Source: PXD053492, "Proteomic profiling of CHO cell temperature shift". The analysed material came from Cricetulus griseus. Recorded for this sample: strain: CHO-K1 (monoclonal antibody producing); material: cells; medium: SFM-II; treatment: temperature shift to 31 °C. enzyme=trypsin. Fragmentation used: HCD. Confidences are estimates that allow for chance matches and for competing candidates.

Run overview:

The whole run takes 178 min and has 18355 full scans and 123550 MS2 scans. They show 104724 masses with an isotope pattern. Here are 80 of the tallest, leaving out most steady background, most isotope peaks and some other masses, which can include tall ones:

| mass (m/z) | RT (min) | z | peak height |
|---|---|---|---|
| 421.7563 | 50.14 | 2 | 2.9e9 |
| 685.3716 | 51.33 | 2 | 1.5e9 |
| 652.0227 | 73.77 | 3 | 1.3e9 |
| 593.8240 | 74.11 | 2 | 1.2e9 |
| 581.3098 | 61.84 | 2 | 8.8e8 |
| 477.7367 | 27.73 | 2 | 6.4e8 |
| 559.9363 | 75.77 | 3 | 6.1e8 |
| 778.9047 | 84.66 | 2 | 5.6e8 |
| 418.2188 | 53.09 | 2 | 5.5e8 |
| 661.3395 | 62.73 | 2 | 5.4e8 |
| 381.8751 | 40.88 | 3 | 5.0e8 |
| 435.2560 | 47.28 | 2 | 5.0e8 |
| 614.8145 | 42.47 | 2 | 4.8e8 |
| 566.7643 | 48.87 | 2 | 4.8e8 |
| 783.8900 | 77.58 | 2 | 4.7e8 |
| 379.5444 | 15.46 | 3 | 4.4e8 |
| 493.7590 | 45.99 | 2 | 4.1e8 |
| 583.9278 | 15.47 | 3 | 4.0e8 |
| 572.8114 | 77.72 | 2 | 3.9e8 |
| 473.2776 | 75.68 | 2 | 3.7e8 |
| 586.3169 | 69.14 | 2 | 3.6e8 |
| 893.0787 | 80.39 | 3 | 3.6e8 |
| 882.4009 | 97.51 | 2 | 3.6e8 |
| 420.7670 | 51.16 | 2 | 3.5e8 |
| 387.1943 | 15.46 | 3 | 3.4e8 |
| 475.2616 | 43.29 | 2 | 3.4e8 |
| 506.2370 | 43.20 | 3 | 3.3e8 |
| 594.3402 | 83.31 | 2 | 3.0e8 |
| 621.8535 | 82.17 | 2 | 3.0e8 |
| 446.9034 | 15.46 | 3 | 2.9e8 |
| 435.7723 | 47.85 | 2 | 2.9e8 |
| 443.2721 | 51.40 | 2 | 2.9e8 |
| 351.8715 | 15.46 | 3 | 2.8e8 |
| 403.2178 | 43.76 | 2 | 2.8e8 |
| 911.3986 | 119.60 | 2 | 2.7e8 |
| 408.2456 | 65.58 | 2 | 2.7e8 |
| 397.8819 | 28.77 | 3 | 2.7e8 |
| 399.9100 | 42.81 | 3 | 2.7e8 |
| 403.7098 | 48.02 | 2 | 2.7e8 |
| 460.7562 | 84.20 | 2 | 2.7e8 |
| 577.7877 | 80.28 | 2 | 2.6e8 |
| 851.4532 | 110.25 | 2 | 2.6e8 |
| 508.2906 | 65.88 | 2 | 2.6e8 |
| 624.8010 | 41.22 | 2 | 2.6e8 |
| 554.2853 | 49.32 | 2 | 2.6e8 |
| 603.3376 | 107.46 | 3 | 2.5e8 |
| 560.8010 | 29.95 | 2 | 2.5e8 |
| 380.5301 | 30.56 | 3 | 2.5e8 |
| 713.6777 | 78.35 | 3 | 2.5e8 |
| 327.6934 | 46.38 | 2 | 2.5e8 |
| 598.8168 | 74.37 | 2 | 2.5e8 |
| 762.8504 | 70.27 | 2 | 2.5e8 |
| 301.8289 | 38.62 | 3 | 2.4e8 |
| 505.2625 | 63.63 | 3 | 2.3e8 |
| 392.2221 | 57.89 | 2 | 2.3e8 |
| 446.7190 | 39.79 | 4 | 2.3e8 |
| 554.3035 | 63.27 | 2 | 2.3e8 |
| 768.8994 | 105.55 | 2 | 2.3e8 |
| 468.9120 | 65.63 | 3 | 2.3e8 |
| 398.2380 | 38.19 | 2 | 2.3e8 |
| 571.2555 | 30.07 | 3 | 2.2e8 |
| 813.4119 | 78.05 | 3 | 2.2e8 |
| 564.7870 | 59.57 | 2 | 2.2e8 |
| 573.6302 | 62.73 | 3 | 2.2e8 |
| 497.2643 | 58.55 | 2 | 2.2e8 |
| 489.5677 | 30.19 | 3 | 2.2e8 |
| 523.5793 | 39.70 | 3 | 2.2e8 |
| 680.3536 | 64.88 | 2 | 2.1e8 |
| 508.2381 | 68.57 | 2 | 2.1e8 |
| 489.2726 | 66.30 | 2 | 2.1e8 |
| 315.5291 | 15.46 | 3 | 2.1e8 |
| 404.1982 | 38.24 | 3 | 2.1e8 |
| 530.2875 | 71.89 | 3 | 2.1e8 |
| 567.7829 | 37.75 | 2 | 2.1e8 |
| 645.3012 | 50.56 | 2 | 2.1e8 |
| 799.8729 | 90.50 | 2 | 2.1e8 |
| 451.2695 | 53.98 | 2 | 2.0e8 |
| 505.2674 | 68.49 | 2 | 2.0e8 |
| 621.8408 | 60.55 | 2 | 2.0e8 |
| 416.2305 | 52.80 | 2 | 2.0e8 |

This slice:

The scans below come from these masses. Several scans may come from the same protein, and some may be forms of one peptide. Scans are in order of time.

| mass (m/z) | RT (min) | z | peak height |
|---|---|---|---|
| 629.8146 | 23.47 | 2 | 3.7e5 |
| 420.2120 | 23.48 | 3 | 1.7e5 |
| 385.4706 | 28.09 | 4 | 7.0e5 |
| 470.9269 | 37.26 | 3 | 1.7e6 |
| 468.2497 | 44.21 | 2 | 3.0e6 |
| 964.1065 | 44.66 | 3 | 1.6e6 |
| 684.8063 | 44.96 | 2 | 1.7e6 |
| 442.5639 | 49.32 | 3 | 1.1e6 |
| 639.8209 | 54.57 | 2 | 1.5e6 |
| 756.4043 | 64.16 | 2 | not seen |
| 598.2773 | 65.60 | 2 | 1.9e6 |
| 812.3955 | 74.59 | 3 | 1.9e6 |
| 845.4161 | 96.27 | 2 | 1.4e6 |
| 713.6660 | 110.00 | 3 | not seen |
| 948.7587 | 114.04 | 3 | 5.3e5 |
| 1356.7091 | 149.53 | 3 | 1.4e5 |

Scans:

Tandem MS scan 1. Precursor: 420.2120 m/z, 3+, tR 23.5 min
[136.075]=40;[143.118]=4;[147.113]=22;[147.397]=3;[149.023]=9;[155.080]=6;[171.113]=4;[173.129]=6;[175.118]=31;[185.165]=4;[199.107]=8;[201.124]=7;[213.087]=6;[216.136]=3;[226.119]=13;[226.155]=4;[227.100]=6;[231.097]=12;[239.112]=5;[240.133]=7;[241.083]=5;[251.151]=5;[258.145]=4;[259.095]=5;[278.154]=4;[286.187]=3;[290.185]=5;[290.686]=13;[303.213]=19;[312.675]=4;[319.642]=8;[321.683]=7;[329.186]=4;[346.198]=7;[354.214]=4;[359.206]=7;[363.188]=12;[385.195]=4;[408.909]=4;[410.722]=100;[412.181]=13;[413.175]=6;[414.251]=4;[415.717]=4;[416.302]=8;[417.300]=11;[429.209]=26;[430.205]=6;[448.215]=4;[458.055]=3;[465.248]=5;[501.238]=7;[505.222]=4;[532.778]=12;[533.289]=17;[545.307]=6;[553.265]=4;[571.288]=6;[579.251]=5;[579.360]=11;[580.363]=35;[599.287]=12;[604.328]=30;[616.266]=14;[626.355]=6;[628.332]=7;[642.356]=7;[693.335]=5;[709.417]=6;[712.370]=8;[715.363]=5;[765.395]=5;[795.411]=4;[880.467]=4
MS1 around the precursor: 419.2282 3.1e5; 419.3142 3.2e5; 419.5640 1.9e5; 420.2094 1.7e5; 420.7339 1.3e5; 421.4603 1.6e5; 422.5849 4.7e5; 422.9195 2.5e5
Identified fragments:
| m/z | ion |
|---|---|
| 147.11 | y1 |
| 258.15 | y2-H2O |
| 319.64 | b6-NH3++ |
| 363.19 | y3 |
| 412.18 | b4-NH3 |
| 415.72 | y8++ |
| 429.21 | b4 |
| 533.29 | y5 |
| 604.33 | y6 |
| 715.36 | y7-H2O |
Hits: {"KADNPEAGLSEK": "very likely, 90%"}

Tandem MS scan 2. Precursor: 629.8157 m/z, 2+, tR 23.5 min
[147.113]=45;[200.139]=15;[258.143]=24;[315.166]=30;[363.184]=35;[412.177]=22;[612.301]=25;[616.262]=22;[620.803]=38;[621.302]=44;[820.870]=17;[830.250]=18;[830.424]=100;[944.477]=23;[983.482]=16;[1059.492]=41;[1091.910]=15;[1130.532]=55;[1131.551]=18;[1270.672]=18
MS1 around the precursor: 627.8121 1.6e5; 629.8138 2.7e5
Identified fragments:
| m/z | ion |
|---|---|
| 147.11 | y1 |
| 200.14 | b2 |
| 258.14 | y2-H2O |
| 315.17 | b3 |
| 363.18 | y3 |
| 412.18 | b4-NH3 |
| 621.30 | parent-NH3++ |
| 830.42 | y8 |
| 983.48 | b10 |
| 1059.49 | y10 |
| 1130.53 | y11 |
Hits: {"KADNPEAGLSEK": "near certain, 99%"}

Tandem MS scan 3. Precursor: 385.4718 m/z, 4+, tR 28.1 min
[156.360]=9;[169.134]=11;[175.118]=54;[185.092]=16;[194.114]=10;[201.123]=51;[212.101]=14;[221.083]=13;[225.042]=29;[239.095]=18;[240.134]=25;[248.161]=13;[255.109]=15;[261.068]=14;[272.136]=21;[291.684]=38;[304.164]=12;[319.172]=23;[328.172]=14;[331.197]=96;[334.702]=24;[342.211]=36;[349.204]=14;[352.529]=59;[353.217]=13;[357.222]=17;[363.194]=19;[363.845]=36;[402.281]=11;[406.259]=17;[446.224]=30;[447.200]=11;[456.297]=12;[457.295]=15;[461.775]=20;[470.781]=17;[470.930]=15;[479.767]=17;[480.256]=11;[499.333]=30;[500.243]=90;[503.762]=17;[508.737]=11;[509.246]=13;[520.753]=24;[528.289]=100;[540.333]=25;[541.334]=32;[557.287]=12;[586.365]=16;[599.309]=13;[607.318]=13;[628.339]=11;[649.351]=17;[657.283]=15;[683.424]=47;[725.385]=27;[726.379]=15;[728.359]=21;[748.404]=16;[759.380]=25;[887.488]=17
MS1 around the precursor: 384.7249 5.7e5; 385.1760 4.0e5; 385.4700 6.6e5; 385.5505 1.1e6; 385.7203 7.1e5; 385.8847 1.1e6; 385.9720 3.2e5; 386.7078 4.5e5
Identified fragments:
| m/z | ion |
|---|---|
| 255.11 | b2-NH3 |
| 272.14 | b2 |
| 342.21 | y6++ |
| 357.22 | a3 |
| 402.28 | y3 |
| 406.26 | y7++ |
| 461.78 | y8-H2O++ |
| 470.78 | y8++ |
| 499.33 | y4 |
| 500.24 | b4 |
| 586.37 | y5 |
| 599.31 | b5 |
| 683.42 | y6 |
| 728.36 | b6 |
Hits: {"DRLDVEKPSPVRK": "near certain, 99%"}

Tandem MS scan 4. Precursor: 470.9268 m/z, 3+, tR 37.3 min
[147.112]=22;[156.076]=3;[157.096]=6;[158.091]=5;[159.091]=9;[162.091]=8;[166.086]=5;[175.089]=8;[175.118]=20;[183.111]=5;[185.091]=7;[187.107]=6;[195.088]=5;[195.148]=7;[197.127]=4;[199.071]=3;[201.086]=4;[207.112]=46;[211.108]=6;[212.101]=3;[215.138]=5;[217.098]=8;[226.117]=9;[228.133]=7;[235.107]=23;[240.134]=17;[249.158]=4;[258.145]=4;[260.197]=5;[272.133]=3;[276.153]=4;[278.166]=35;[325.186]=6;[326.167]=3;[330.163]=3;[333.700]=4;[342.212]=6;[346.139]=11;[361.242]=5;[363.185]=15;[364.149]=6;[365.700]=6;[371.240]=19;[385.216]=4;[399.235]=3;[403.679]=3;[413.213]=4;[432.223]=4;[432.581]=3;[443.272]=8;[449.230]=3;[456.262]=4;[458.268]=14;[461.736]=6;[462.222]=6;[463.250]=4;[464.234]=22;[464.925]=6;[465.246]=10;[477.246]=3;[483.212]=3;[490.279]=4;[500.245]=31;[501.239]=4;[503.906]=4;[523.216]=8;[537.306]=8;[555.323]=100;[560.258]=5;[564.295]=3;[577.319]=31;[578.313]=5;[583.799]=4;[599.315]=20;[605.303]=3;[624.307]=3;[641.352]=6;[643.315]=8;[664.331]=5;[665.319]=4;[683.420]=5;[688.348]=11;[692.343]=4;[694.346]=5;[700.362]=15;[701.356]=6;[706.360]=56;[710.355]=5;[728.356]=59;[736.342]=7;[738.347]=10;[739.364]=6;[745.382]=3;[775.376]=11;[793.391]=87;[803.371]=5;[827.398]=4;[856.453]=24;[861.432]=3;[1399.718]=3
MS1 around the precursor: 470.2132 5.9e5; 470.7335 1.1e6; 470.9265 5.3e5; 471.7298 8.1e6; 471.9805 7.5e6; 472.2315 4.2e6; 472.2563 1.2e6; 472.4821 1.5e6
Compared with scan 3, this peptide measures about 128.10 Da lighter. The peaks in common include scan 3's b2, b4, b5 and b6. Shifted by that mass, divided by the ion's charge: scan 3's y4 to 371.24 (y3 here), y5 to 458.27 (y4 here), y6 to 555.32 (y5 here), y6++ to 278.17 (y5++ here), y7++ to 342.21 (y6++ here).
Identified fragments:
| m/z | ion |
|---|---|
| 158.09 | y1-NH3 |
| 175.12 | y1 |
| 272.13 | b2 |
| 278.17 | y5++ |
| 333.70 | y6-NH3++ |
| 342.21 | y6++ |
| 371.24 | y3 |
| 385.22 | b3 |
| 456.26 | y8++ |
| 458.27 | y4 |
| 464.93 | parent-H2O+++ |
| 465.25 | parent-NH3+++ |
| 483.21 | b4-NH3 |
| 500.25 | b4 |
| 537.31 | y5-H2O |
| 555.32 | y5 |
| 599.32 | b5 |
| 683.42 | y6 |
| 700.36 | a6 |
| 710.36 | b6-H2O |
| 728.36 | b6 |
| 856.45 | b7 |
Hits: {"DRLDVEKPSPVR": "near certain, 99%"}
Looks chimeric with: FSELTSEK (2+), giving y1 147.11, b2 235.11, y2 276.15, y3 363.19, b3 364.15, y4 464.23, y5 577.32, y6 706.36, y7 793.39

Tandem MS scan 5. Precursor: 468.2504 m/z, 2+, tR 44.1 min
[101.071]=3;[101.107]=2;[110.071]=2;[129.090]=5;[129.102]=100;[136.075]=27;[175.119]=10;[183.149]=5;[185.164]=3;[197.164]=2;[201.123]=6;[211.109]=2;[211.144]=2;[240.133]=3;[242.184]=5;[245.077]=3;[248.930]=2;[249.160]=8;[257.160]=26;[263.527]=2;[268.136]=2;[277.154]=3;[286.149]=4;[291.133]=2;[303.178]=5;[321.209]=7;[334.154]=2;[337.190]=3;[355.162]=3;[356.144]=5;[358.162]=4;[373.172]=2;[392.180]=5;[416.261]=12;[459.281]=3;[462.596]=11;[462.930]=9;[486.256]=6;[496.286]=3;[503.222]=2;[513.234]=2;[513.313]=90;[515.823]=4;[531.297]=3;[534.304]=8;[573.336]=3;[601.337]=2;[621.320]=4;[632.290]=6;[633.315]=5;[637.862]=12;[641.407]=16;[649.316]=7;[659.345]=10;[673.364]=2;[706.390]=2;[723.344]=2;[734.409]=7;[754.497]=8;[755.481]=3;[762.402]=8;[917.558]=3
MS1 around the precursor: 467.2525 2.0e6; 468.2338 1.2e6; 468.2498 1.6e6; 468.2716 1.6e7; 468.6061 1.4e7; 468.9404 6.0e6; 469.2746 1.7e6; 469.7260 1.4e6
Identified fragments:
| m/z | ion |
|---|---|
| 101.07 | immonium Q |
| 136.08 | immonium Y |
| 175.12 | y1 |
| 249.16 | a2 |
| 277.15 | b2 |
| 286.15 | y2-NH3 |
| 303.18 | y2 |
| 416.26 | y3 |
| 503.22 | b4-NH3 |
| 531.30 | y4 |
| 633.32 | b5 |
| 659.35 | y5 |
Hits: {"YLQDLQR": "near certain, 98%"}
Looks chimeric with: KEDLYLKPIQR (3+), giving b3 373.17, b4 486.26, y4 513.31, y5 641.41, b5 649.32, y6 754.50, b6 762.40, y7 917.56

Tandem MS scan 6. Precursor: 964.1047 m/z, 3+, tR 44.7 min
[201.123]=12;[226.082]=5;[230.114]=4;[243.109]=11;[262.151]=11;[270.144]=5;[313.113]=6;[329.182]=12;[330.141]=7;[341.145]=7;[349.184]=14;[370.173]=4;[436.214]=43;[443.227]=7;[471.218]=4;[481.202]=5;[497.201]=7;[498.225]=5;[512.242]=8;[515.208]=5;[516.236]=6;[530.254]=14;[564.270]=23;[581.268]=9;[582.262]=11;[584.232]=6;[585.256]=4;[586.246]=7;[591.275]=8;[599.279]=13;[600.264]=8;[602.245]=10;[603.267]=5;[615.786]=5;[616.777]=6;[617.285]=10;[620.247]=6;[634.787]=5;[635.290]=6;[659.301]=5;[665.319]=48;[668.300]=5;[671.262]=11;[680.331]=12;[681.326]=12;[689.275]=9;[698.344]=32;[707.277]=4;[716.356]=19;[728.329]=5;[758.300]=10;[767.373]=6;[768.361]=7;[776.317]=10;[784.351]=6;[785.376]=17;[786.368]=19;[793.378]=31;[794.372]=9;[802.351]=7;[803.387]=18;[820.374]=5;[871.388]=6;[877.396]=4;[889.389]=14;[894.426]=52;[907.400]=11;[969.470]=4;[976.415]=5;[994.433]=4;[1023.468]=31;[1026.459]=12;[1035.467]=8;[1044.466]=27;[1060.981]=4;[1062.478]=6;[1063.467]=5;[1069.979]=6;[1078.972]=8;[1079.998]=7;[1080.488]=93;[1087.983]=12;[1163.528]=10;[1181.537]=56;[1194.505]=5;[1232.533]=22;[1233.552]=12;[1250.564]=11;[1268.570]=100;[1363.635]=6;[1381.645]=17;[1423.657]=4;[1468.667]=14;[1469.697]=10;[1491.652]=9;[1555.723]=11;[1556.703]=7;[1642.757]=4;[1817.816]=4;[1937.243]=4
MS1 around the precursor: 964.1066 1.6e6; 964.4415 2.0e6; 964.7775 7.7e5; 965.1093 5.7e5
Identified fragments:
| m/z | ion |
|---|---|
| 201.12 | b2 |
| 230.11 | int(TQ) |
| 243.11 | int(QN) |
| 262.15 | y2 |
| 329.18 | b3 |
| 330.14 | int(QNS) |
| 349.18 | y3 |
| 436.21 | y4 |
| 443.23 | b4 |
| 512.24 | y9++ |
| 530.25 | b5 |
| 564.27 | y5 |
| 582.26 | y11-H2O++ |
| 591.28 | y11++ |
| 599.28 | b6-H2O |
| 600.26 | b6-NH3 |
| 617.29 | b6 |
| 634.79 | y12++ |
| 635.29 | y12++ 13C |
| 665.32 | y6 |
| 698.34 | b7-H2O |
| 716.36 | b7 |
| 785.38 | b8-H2O |
| 786.37 | b8-NH3 |
| 793.38 | y7 |
| 803.39 | b8 |
| 877.40 | y8-NH3 |
| 894.43 | y8 |
| 969.47 | b10-H2O |
| 1023.47 | y9 |
| 1035.47 | y21-H2O++ |
| 1044.47 | y21++ |
| 1062.48 | y10-H2O |
| 1063.47 | y10-NH3 |
| 1078.97 | y22-H2O++ |
| 1080.49 | y10 |
| 1087.98 | y22++ |
| 1163.53 | y11-H2O |
| 1181.54 | y11 |
| 1250.56 | y12-H2O |
| 1268.57 | y12 |
| 1363.64 | y13-H2O |
| 1381.65 | y13 |
| 1468.67 | y14 |
| 1491.65 | b16-H2O |
| 1555.72 | y15 |
| 1642.76 | y16 |
Hits: {"TVQNSSVSPSSSSSSSLSTGETQTQSSSR": "near certain, 99%"}

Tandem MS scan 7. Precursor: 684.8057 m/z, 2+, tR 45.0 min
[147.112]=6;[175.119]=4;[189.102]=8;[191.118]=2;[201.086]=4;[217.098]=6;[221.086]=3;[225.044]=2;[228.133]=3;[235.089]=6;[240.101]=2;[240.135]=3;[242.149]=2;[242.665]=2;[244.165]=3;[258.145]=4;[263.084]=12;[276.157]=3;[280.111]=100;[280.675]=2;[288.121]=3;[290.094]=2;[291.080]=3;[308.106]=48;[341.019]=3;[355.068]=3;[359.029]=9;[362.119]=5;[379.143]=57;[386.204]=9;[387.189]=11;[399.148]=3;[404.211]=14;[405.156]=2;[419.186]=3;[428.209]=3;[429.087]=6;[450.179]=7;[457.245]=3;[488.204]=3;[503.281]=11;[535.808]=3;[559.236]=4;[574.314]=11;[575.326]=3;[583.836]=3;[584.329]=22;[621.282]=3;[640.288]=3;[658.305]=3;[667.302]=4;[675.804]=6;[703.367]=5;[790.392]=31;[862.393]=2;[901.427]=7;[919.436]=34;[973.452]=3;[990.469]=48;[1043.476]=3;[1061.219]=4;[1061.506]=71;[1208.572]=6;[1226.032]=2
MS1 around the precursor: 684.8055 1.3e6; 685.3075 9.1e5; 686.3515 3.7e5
Identified fragments:
| m/z | ion |
|---|---|
| 147.11 | y1 |
| 201.09 | int(AE) |
| 228.13 | int(VQ) |
| 258.15 | y2-H2O |
| 276.16 | y2 |
| 280.11 | a2 |
| 290.09 | b2-H2O |
| 308.11 | b2 |
| 379.14 | b3 |
| 386.20 | y3-H2O |
| 387.19 | y3-NH3 |
| 404.21 | y3 |
| 428.21 | int(EAVQ) |
| 450.18 | b4 |
| 503.28 | y4 |
| 574.31 | y5 |
| 675.80 | parent-H2O++ |
| 703.37 | y6 |
| 790.39 | y7 |
| 901.43 | y8-H2O |
| 919.44 | y8 |
| 973.45 | y9-NH3 |
| 990.47 | y9 |
| 1061.51 | y10 |
| 1208.57 | y11 |
Hits: {"C[+57.0215]FAAESEAVQEK": "near certain, 99%"}

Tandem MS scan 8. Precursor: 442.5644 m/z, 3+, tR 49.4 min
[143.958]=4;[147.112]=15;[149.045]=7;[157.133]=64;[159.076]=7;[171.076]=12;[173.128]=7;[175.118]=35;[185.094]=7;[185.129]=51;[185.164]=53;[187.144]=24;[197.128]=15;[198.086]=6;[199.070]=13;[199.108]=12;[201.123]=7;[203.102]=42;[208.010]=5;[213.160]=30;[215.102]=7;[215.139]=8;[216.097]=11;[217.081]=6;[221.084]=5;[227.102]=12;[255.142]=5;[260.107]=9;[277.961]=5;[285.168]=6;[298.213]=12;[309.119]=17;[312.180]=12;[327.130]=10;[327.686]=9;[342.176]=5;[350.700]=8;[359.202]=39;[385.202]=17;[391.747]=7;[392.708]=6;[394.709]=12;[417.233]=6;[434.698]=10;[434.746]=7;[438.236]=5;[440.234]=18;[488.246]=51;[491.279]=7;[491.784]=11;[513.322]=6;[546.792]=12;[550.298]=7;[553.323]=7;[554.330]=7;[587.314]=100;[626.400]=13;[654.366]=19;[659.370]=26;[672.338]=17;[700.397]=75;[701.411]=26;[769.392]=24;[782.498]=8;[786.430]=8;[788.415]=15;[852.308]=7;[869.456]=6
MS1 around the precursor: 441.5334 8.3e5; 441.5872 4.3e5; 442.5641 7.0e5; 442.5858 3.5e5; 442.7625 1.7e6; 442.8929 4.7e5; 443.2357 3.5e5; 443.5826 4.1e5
Identified fragments:
| m/z | ion |
|---|---|
| 175.12 | y1 |
| 199.07 | b2-H2O |
| 217.08 | b2 |
| 312.18 | y2 |
| 327.13 | b3-H2O |
| 327.69 | y5++ |
| 385.20 | y6++ |
| 440.23 | y3 |
| 491.28 | y8++ |
| 546.79 | y9-NH3++ |
| 553.32 | y4 |
| 654.37 | y5 |
| 769.39 | y6 |
Hits: {"ESQLVDTLQHR": "near certain, 99%"}

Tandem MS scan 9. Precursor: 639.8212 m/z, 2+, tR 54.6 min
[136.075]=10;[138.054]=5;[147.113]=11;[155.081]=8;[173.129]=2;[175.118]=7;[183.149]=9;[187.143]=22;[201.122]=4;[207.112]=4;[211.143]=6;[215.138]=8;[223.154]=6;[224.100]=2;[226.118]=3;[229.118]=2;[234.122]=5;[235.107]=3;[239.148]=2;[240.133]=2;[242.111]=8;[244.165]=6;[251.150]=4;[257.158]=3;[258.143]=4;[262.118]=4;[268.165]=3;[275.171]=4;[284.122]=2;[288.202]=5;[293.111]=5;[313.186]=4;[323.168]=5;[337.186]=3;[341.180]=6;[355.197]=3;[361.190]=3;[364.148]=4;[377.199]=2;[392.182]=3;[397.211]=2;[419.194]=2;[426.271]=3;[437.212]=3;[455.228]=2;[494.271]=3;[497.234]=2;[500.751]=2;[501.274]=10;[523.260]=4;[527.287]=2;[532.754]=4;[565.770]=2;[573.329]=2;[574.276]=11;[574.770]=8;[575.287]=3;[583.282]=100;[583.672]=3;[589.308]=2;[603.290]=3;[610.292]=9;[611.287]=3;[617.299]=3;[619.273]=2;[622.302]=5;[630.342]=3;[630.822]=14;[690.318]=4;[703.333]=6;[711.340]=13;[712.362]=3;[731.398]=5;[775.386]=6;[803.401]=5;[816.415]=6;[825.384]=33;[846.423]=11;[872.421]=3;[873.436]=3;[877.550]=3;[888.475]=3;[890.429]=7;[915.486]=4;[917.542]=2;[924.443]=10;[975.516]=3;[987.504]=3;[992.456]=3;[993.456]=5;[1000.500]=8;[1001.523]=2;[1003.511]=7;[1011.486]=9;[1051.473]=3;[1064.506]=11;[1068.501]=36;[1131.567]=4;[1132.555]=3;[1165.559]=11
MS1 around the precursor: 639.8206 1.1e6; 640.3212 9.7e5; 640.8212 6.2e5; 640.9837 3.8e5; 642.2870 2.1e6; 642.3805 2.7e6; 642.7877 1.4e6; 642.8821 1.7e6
Identified fragments:
| m/z | ion |
|---|---|
| 155.08 | int(PG) |
| 175.12 | y1 |
| 183.15 | a2 |
| 207.11 | int(SF-CO) |
| 211.14 | b2 |
| 234.12 | int(FN-CO) |
| 235.11 | int(SF) |
| 242.11 | int(PGS) |
| 262.12 | int(FN) |
| 268.17 | b3 |
| 337.19 | b4-H2O |
| 341.18 | int(PGSV) |
| 355.20 | b4 |
| 497.23 | y9-H2O++ |
| 523.26 | y4 |
| 574.28 | y11-H2O++ |
| 574.77 | y11-NH3++ |
| 583.28 | y11++ |
| 610.29 | y5 |
| 630.82 | parent-H2O++ |
| 711.34 | y6 |
| 825.38 | y7 |
| 924.44 | y8 |
| 1011.49 | y9 |
| 1051.47 | y10-NH3 |
| 1068.50 | y10 |
| 1165.56 | y11 |
Hits: {"LPGSVNTSFNSR": "near certain, 99%"}
Looks chimeric with: RFDEAALSIQK (2+), giving y1 147.11, y2 275.17, b6 690.32, b7 803.40, b8 890.43, b9 1003.51

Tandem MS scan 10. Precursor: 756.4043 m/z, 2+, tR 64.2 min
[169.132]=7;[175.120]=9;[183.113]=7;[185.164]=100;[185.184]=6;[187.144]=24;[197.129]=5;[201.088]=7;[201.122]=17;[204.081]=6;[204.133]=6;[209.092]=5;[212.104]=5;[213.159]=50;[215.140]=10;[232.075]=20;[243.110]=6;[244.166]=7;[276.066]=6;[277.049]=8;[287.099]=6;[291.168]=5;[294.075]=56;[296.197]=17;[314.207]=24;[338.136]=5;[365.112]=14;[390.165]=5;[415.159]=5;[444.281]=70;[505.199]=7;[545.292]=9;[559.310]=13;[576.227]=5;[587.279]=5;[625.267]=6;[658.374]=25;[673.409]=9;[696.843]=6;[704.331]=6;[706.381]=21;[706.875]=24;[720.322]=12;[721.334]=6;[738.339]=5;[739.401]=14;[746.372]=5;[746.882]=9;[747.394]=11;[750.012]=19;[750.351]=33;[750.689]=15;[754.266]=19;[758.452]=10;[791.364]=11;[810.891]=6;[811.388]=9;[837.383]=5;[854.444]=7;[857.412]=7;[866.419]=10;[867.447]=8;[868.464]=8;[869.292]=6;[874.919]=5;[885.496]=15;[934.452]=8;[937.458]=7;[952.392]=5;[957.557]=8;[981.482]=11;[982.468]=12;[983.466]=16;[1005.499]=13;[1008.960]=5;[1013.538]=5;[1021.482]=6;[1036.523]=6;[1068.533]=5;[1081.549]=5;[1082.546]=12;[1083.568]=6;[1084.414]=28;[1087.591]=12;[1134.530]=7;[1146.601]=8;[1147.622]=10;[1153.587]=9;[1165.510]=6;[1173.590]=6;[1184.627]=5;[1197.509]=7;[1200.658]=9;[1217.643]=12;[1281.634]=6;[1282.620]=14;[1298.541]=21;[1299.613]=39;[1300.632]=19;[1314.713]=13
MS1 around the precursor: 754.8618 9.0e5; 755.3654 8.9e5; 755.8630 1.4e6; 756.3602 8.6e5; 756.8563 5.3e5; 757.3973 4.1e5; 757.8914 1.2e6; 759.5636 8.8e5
Identified fragments:
| m/z | ion |
|---|---|
| 185.16 | a2 |
| 213.16 | b2 |
| 287.10 | int(N[+0.9840]GN) |
| 415.16 | int(N[+0.9840]GNQ) |
| 444.28 | y4 |
| 559.31 | y5 |
| 658.37 | y6 |
| 706.88 | y13++ |
| 738.34 | b7-NH3 |
| 747.39 | parent-H2O++ |
| 854.44 | b8 |
| 868.46 | y8-NH3 |
| 885.50 | y8 |
| 1068.53 | b10 |
| 1184.63 | y11 |
| 1281.63 | y12-H2O |
| 1282.62 | y12-NH3 |
Hits: {"VLN[+0.9840]GNQQVVDPSLK": "very likely, 95%"}

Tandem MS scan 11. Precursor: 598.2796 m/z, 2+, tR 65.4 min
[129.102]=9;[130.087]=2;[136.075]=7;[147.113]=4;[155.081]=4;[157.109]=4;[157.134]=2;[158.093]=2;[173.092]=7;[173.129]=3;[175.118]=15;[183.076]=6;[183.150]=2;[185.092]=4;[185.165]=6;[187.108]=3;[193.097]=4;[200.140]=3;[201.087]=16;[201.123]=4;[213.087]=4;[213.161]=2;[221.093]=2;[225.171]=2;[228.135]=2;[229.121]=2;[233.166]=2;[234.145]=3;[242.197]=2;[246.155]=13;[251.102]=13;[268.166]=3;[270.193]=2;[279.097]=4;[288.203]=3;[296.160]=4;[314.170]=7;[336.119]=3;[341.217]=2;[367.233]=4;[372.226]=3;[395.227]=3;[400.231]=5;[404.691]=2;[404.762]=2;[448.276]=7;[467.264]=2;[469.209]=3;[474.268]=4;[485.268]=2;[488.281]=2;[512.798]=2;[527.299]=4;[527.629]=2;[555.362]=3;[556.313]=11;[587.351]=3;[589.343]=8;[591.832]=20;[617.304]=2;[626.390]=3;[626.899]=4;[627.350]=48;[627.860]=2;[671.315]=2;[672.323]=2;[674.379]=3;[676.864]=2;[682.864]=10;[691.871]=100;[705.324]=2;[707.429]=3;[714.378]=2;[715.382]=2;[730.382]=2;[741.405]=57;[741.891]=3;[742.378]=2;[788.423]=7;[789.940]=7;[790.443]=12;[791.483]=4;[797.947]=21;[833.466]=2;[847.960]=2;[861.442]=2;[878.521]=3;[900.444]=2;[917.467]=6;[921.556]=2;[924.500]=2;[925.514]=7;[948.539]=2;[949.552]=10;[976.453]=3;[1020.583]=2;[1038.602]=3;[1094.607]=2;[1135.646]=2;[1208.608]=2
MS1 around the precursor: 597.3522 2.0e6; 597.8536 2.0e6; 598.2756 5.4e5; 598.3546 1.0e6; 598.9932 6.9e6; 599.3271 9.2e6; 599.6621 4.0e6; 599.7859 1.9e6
Identified fragments:
| m/z | ion |
|---|---|
| 136.08 | immonium Y |
| 157.11 | y1-H2O |
| 158.09 | y1-NH3 |
| 175.12 | y1 |
| 251.10 | a2 |
| 270.19 | y2-H2O |
| 279.10 | b2 |
| 288.20 | y2 |
| 474.27 | y4 |
| 587.35 | y5 |
| 674.38 | y6 |
| 788.42 | y7 |
| 900.44 | y8-NH3 |
| 917.47 | y8 |
Hits: {"DYENSLGEIR": "very likely, 90%"}

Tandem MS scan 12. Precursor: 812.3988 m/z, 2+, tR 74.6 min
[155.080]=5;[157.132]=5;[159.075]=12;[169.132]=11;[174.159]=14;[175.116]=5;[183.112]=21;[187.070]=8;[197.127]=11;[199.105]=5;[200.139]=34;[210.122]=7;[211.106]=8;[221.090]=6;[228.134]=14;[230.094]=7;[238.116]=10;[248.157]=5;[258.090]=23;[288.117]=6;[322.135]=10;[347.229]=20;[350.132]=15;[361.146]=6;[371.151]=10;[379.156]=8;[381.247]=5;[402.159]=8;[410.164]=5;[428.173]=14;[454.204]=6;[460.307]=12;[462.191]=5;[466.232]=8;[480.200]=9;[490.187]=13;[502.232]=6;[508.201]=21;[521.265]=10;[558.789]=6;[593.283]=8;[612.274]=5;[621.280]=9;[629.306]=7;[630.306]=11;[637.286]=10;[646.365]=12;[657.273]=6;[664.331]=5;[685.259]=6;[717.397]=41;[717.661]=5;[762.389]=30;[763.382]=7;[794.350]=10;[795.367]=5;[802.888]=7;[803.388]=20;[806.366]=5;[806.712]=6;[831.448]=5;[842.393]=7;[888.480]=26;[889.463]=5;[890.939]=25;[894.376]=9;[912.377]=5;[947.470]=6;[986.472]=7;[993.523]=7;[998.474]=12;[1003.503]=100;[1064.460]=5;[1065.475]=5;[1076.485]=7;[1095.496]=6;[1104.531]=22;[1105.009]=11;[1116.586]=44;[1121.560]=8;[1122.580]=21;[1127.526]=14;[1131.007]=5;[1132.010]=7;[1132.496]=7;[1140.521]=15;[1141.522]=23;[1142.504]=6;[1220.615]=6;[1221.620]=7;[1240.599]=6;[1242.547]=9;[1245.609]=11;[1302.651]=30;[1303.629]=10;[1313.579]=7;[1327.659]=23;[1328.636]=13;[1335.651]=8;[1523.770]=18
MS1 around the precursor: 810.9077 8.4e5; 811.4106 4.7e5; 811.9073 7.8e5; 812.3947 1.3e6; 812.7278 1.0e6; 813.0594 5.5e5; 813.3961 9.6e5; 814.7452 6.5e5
Identified fragments:
| m/z | ion |
|---|---|
| 159.08 | b2 |
| 322.14 | b3 |
| 347.23 | y3 |
| 350.13 | int(YGE) |
| 361.15 | b4-H2O |
| 379.16 | b4 |
| 460.31 | y4 |
| 480.20 | a5 |
| 490.19 | b5-H2O |
| 508.20 | b5 |
| 558.79 | y11++ |
| 593.28 | a6 |
| 621.28 | b6 |
| 646.37 | y6 |
| 717.40 | y7 |
| 803.39 | parent-H2O++ |
| 831.45 | y8 |
| 888.48 | y9 |
| 986.47 | y10-NH3 |
| 1003.50 | y10 |
| 1116.59 | y11 |
| 1245.61 | y12 |
| 1302.65 | y13 |
Hits: {"TGYGEIN[+0.9840]GNAGEISLK": "very likely, 90%"}

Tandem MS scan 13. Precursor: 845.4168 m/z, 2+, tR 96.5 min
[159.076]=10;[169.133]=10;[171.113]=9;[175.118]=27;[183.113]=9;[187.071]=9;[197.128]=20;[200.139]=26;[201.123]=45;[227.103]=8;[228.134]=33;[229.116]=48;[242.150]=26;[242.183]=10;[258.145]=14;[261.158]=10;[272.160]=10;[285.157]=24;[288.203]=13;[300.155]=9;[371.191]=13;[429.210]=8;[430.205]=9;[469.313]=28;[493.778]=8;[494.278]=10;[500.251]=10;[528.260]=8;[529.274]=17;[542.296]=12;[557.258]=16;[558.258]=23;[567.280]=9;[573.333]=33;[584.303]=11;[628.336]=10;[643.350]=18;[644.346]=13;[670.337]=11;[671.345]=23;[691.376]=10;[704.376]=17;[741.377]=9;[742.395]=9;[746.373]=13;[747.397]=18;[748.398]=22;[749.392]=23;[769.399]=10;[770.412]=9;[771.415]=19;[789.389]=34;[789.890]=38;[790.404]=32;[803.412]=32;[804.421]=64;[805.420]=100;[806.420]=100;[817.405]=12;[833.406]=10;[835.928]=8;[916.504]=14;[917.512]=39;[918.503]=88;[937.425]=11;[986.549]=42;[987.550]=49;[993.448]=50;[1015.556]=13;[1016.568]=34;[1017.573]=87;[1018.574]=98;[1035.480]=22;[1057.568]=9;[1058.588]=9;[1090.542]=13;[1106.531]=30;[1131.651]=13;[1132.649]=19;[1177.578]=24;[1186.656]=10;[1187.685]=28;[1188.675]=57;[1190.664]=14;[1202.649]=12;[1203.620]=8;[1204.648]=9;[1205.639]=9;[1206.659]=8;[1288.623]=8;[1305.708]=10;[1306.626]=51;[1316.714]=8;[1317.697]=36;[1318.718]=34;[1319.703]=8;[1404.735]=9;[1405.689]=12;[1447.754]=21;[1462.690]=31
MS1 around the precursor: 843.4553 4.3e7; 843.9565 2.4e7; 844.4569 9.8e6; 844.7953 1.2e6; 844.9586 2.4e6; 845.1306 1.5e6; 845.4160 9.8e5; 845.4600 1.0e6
Identified fragments:
| m/z | ion |
|---|---|
| 175.12 | y1 |
| 200.14 | a2 |
| 228.13 | b2 |
| 285.16 | b3 |
| 567.28 | b6-NH3 |
| 573.33 | y5 |
| 584.30 | b6 |
| 704.38 | y6 |
| 833.41 | y7 |
| 993.45 | y8 |
| 1106.53 | y9 |
| 1177.58 | y10 |
| 1288.62 | y11-H2O |
| 1306.63 | y11 |
| 1405.69 | y12 |
| 1462.69 | y13 |
Hits: {"NLGVEAIC[+57.0215]EMPSLTR": "near certain, 99%"}

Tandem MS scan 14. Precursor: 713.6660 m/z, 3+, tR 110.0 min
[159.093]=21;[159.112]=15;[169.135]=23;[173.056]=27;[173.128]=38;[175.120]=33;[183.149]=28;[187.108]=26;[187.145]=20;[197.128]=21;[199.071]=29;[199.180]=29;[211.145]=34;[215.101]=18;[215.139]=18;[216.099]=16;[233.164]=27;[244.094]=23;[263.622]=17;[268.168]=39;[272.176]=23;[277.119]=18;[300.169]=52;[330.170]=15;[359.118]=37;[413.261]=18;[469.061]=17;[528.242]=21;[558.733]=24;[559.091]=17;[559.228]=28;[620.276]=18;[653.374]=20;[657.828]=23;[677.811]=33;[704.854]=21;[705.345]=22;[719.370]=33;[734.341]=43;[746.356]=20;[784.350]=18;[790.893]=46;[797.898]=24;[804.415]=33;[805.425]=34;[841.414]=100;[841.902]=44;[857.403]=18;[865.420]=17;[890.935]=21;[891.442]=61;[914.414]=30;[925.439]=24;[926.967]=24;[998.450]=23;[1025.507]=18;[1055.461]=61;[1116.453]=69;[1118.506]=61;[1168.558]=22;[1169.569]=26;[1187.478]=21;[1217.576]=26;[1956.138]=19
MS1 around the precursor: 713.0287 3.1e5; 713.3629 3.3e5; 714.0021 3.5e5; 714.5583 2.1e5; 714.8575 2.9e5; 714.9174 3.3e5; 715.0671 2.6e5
Identified fragments:
| m/z | ion |
|---|---|
| 173.06 | b2 |
| 175.12 | y1 |
| 216.10 | a3 |
| 244.09 | b3 |
| 359.12 | b4 |
| 559.23 | b6 |
| 677.81 | y12++ |
| 734.34 | y13++ |
| 746.36 | y6 |
| 784.35 | b16++ |
| 790.89 | y14++ |
| 841.41 | y15++ |
| 890.94 | y16++ |
| 998.45 | y8 |
| 1055.46 | y9 |
| 1168.56 | y10 |
| 1169.57 | y10 13C |
Hits: {"N[+0.9840]GADVTLLDALGHDSSYYAR": "very likely, 95%"}

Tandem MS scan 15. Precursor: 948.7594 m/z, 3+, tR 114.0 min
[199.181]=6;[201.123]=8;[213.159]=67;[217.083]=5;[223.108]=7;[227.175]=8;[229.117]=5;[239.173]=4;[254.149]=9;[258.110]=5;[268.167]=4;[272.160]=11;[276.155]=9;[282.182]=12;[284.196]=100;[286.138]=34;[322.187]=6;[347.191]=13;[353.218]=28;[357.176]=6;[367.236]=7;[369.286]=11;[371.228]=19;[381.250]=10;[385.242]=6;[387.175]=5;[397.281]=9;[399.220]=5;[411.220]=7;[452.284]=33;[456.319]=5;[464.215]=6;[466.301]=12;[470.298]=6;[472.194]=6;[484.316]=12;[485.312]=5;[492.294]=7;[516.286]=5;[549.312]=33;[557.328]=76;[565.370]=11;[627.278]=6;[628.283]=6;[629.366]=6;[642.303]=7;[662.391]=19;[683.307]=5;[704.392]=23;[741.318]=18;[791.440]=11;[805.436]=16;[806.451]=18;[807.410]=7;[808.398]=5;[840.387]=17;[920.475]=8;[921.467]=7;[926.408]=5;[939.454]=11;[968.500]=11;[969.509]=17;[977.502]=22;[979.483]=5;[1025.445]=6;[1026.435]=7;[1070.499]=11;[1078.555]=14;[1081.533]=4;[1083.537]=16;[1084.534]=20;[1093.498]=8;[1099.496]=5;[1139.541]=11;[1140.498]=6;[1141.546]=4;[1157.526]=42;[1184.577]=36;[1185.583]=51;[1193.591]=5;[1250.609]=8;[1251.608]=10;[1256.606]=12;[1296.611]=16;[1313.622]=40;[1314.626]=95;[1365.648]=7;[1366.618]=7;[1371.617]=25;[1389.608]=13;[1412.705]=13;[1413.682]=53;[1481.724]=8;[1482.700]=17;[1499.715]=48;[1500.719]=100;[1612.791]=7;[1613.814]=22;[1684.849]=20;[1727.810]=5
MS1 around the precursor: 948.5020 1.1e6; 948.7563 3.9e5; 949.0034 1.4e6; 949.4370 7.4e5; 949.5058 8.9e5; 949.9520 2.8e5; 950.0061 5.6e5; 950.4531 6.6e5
Identified fragments:
| m/z | ion |
|---|---|
| 199.18 | a2 |
| 227.18 | b2 |
| 322.19 | y2 |
| 492.29 | y4 |
| 549.31 | y5 |
| 629.37 | b6-H2O |
| 662.39 | y6 |
| 683.31 | y13++ |
| 791.44 | y7 |
| 920.48 | y8 |
| 977.50 | y9 |
| 1078.56 | y10 |
| 1193.59 | y11 |
| 1250.61 | y12 |
| 1251.61 | y12 13C |
| 1365.65 | y13 |
Hits: {"LIYGTVTEDNEDEDGDTGEELGGLFR": "very likely, 90%"}
Looks chimeric with: GIDIQDVSMVVNYDMAK (2+), giving b3 286.14, b4 399.22, y4 464.22, y5 627.28, y6 741.32, y7 840.39, y8 939.45, y9 1070.50, y10 1157.53, y11 1256.61, y12 1371.62

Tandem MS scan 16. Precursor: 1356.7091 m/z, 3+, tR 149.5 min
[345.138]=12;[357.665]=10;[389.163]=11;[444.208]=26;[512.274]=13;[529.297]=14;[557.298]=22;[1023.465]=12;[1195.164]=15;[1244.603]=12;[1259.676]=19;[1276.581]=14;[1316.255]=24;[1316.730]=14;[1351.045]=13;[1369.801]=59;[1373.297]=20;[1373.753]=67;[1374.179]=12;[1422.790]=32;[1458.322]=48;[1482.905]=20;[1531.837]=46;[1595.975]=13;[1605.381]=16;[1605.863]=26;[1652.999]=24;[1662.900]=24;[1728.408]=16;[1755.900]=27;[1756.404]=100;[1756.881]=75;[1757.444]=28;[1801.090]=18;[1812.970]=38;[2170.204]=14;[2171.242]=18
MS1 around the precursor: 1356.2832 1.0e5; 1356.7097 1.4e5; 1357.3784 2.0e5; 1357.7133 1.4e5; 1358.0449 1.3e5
Identified fragments:
| m/z | ion |
|---|---|
| 444.21 | b4 |
| 529.30 | a5 |
| 557.30 | b5 |
| 1369.80 | y12 |
| 1422.79 | y25++ |
| 1458.32 | y26++ |
| 1482.91 | y13 |
| 1531.84 | y27++ |
| 1595.98 | y14 |
| 1605.38 | y28++ |
| 1653.00 | y15 |
| 1662.90 | y29++ |
| 1755.90 | y31++ |
| 1756.40 | y31++ 13C |
Hits: {"VTDQLGEDFFAVDLEAFLQEFGLLPEKEVLVLTSVR picked at isotope +1": "likely, 70%", "VTDQLGEDFFAVDLEAFLQ[+0.9840]EFGLLPEKEVLVLTSVR": "long shot, 15%"}

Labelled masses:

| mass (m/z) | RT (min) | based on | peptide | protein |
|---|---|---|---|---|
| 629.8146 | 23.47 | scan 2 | KADNPEAGLSEK | Ercc6l |
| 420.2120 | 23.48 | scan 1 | KADNPEAGLSEK | Ercc6l |
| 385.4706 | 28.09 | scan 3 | DRLDVEKPSPVRK | Bms1 |
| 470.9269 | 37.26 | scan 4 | DRLDVEKPSPVR | Bms1 |
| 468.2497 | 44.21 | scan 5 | YLQDLQR | Bms1 |
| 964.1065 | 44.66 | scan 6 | TVQNSSVSPSSSSSSSLSTGETQTQSSSR | Nuclear FMR1 interacting protein 2 (A0A8C2MPD8) |
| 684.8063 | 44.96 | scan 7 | C[+57.0215]FAAESEAVQEK | Ercc6l |
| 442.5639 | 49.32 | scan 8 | ESQLVDTLQHR | Uaca |
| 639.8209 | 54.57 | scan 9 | LPGSVNTSFNSR | Ercc6l |
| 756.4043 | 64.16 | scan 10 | VLN[+0.9840]GNQQVVDPSLK | Nuclear FMR1 interacting protein 2 (A0A8C2MPD8) |
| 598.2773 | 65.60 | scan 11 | DYENSLGEIR | Uaca |
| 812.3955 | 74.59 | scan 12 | TGYGEIN[+0.9840]GNAGEISLK | Nuclear FMR1 interacting protein 2 (A0A8C2MPD8) |
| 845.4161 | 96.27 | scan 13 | NLGVEAIC[+57.0215]EMPSLTR | Ercc6l |
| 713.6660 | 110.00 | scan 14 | N[+0.9840]GADVTLLDALGHDSSYYAR | Uaca |
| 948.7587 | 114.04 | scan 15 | LIYGTVTEDNEDEDGDTGEELGGLFR | Bms1 |
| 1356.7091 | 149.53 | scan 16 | VTDQLGEDFFAVDLEAFLQEFGLLPEKEVLVLTSVR picked at isotope +1 (uncertain) | Pdcl |

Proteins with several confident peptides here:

- Scans 1, 2, 7, 9 and 13: 4 peptides of DNA excision repair protein ERCC-6-like (Ercc6l, G3I0H1). These scans cover residues 341-367, 839-850 and 1081-1092 of its 1249 residues.
- Scans 3, 4, 5 and 15: 4 peptides of BMS1, ribosome biogenesis factor (Bms1, G3HKS8). These scans cover residues 25-31, 555-567 and 686-711 of its 1276 residues.
- Scans 6, 10 and 12: 3 peptides of Nuclear FMR1 interacting protein 2 (LOC100757378, A0A8C2MPD8). These scans cover residues 102-117, 131-144 and 375-403 of its 700 residues.
- Scans 8, 11 and 14: 3 peptides of Uveal autoantigen with coiled-coil domains and ankyrin repeats (Uaca, A0A8C2L8F7). These scans cover residues 224-243, 660-669 and 1349-1359 of its 1413 residues.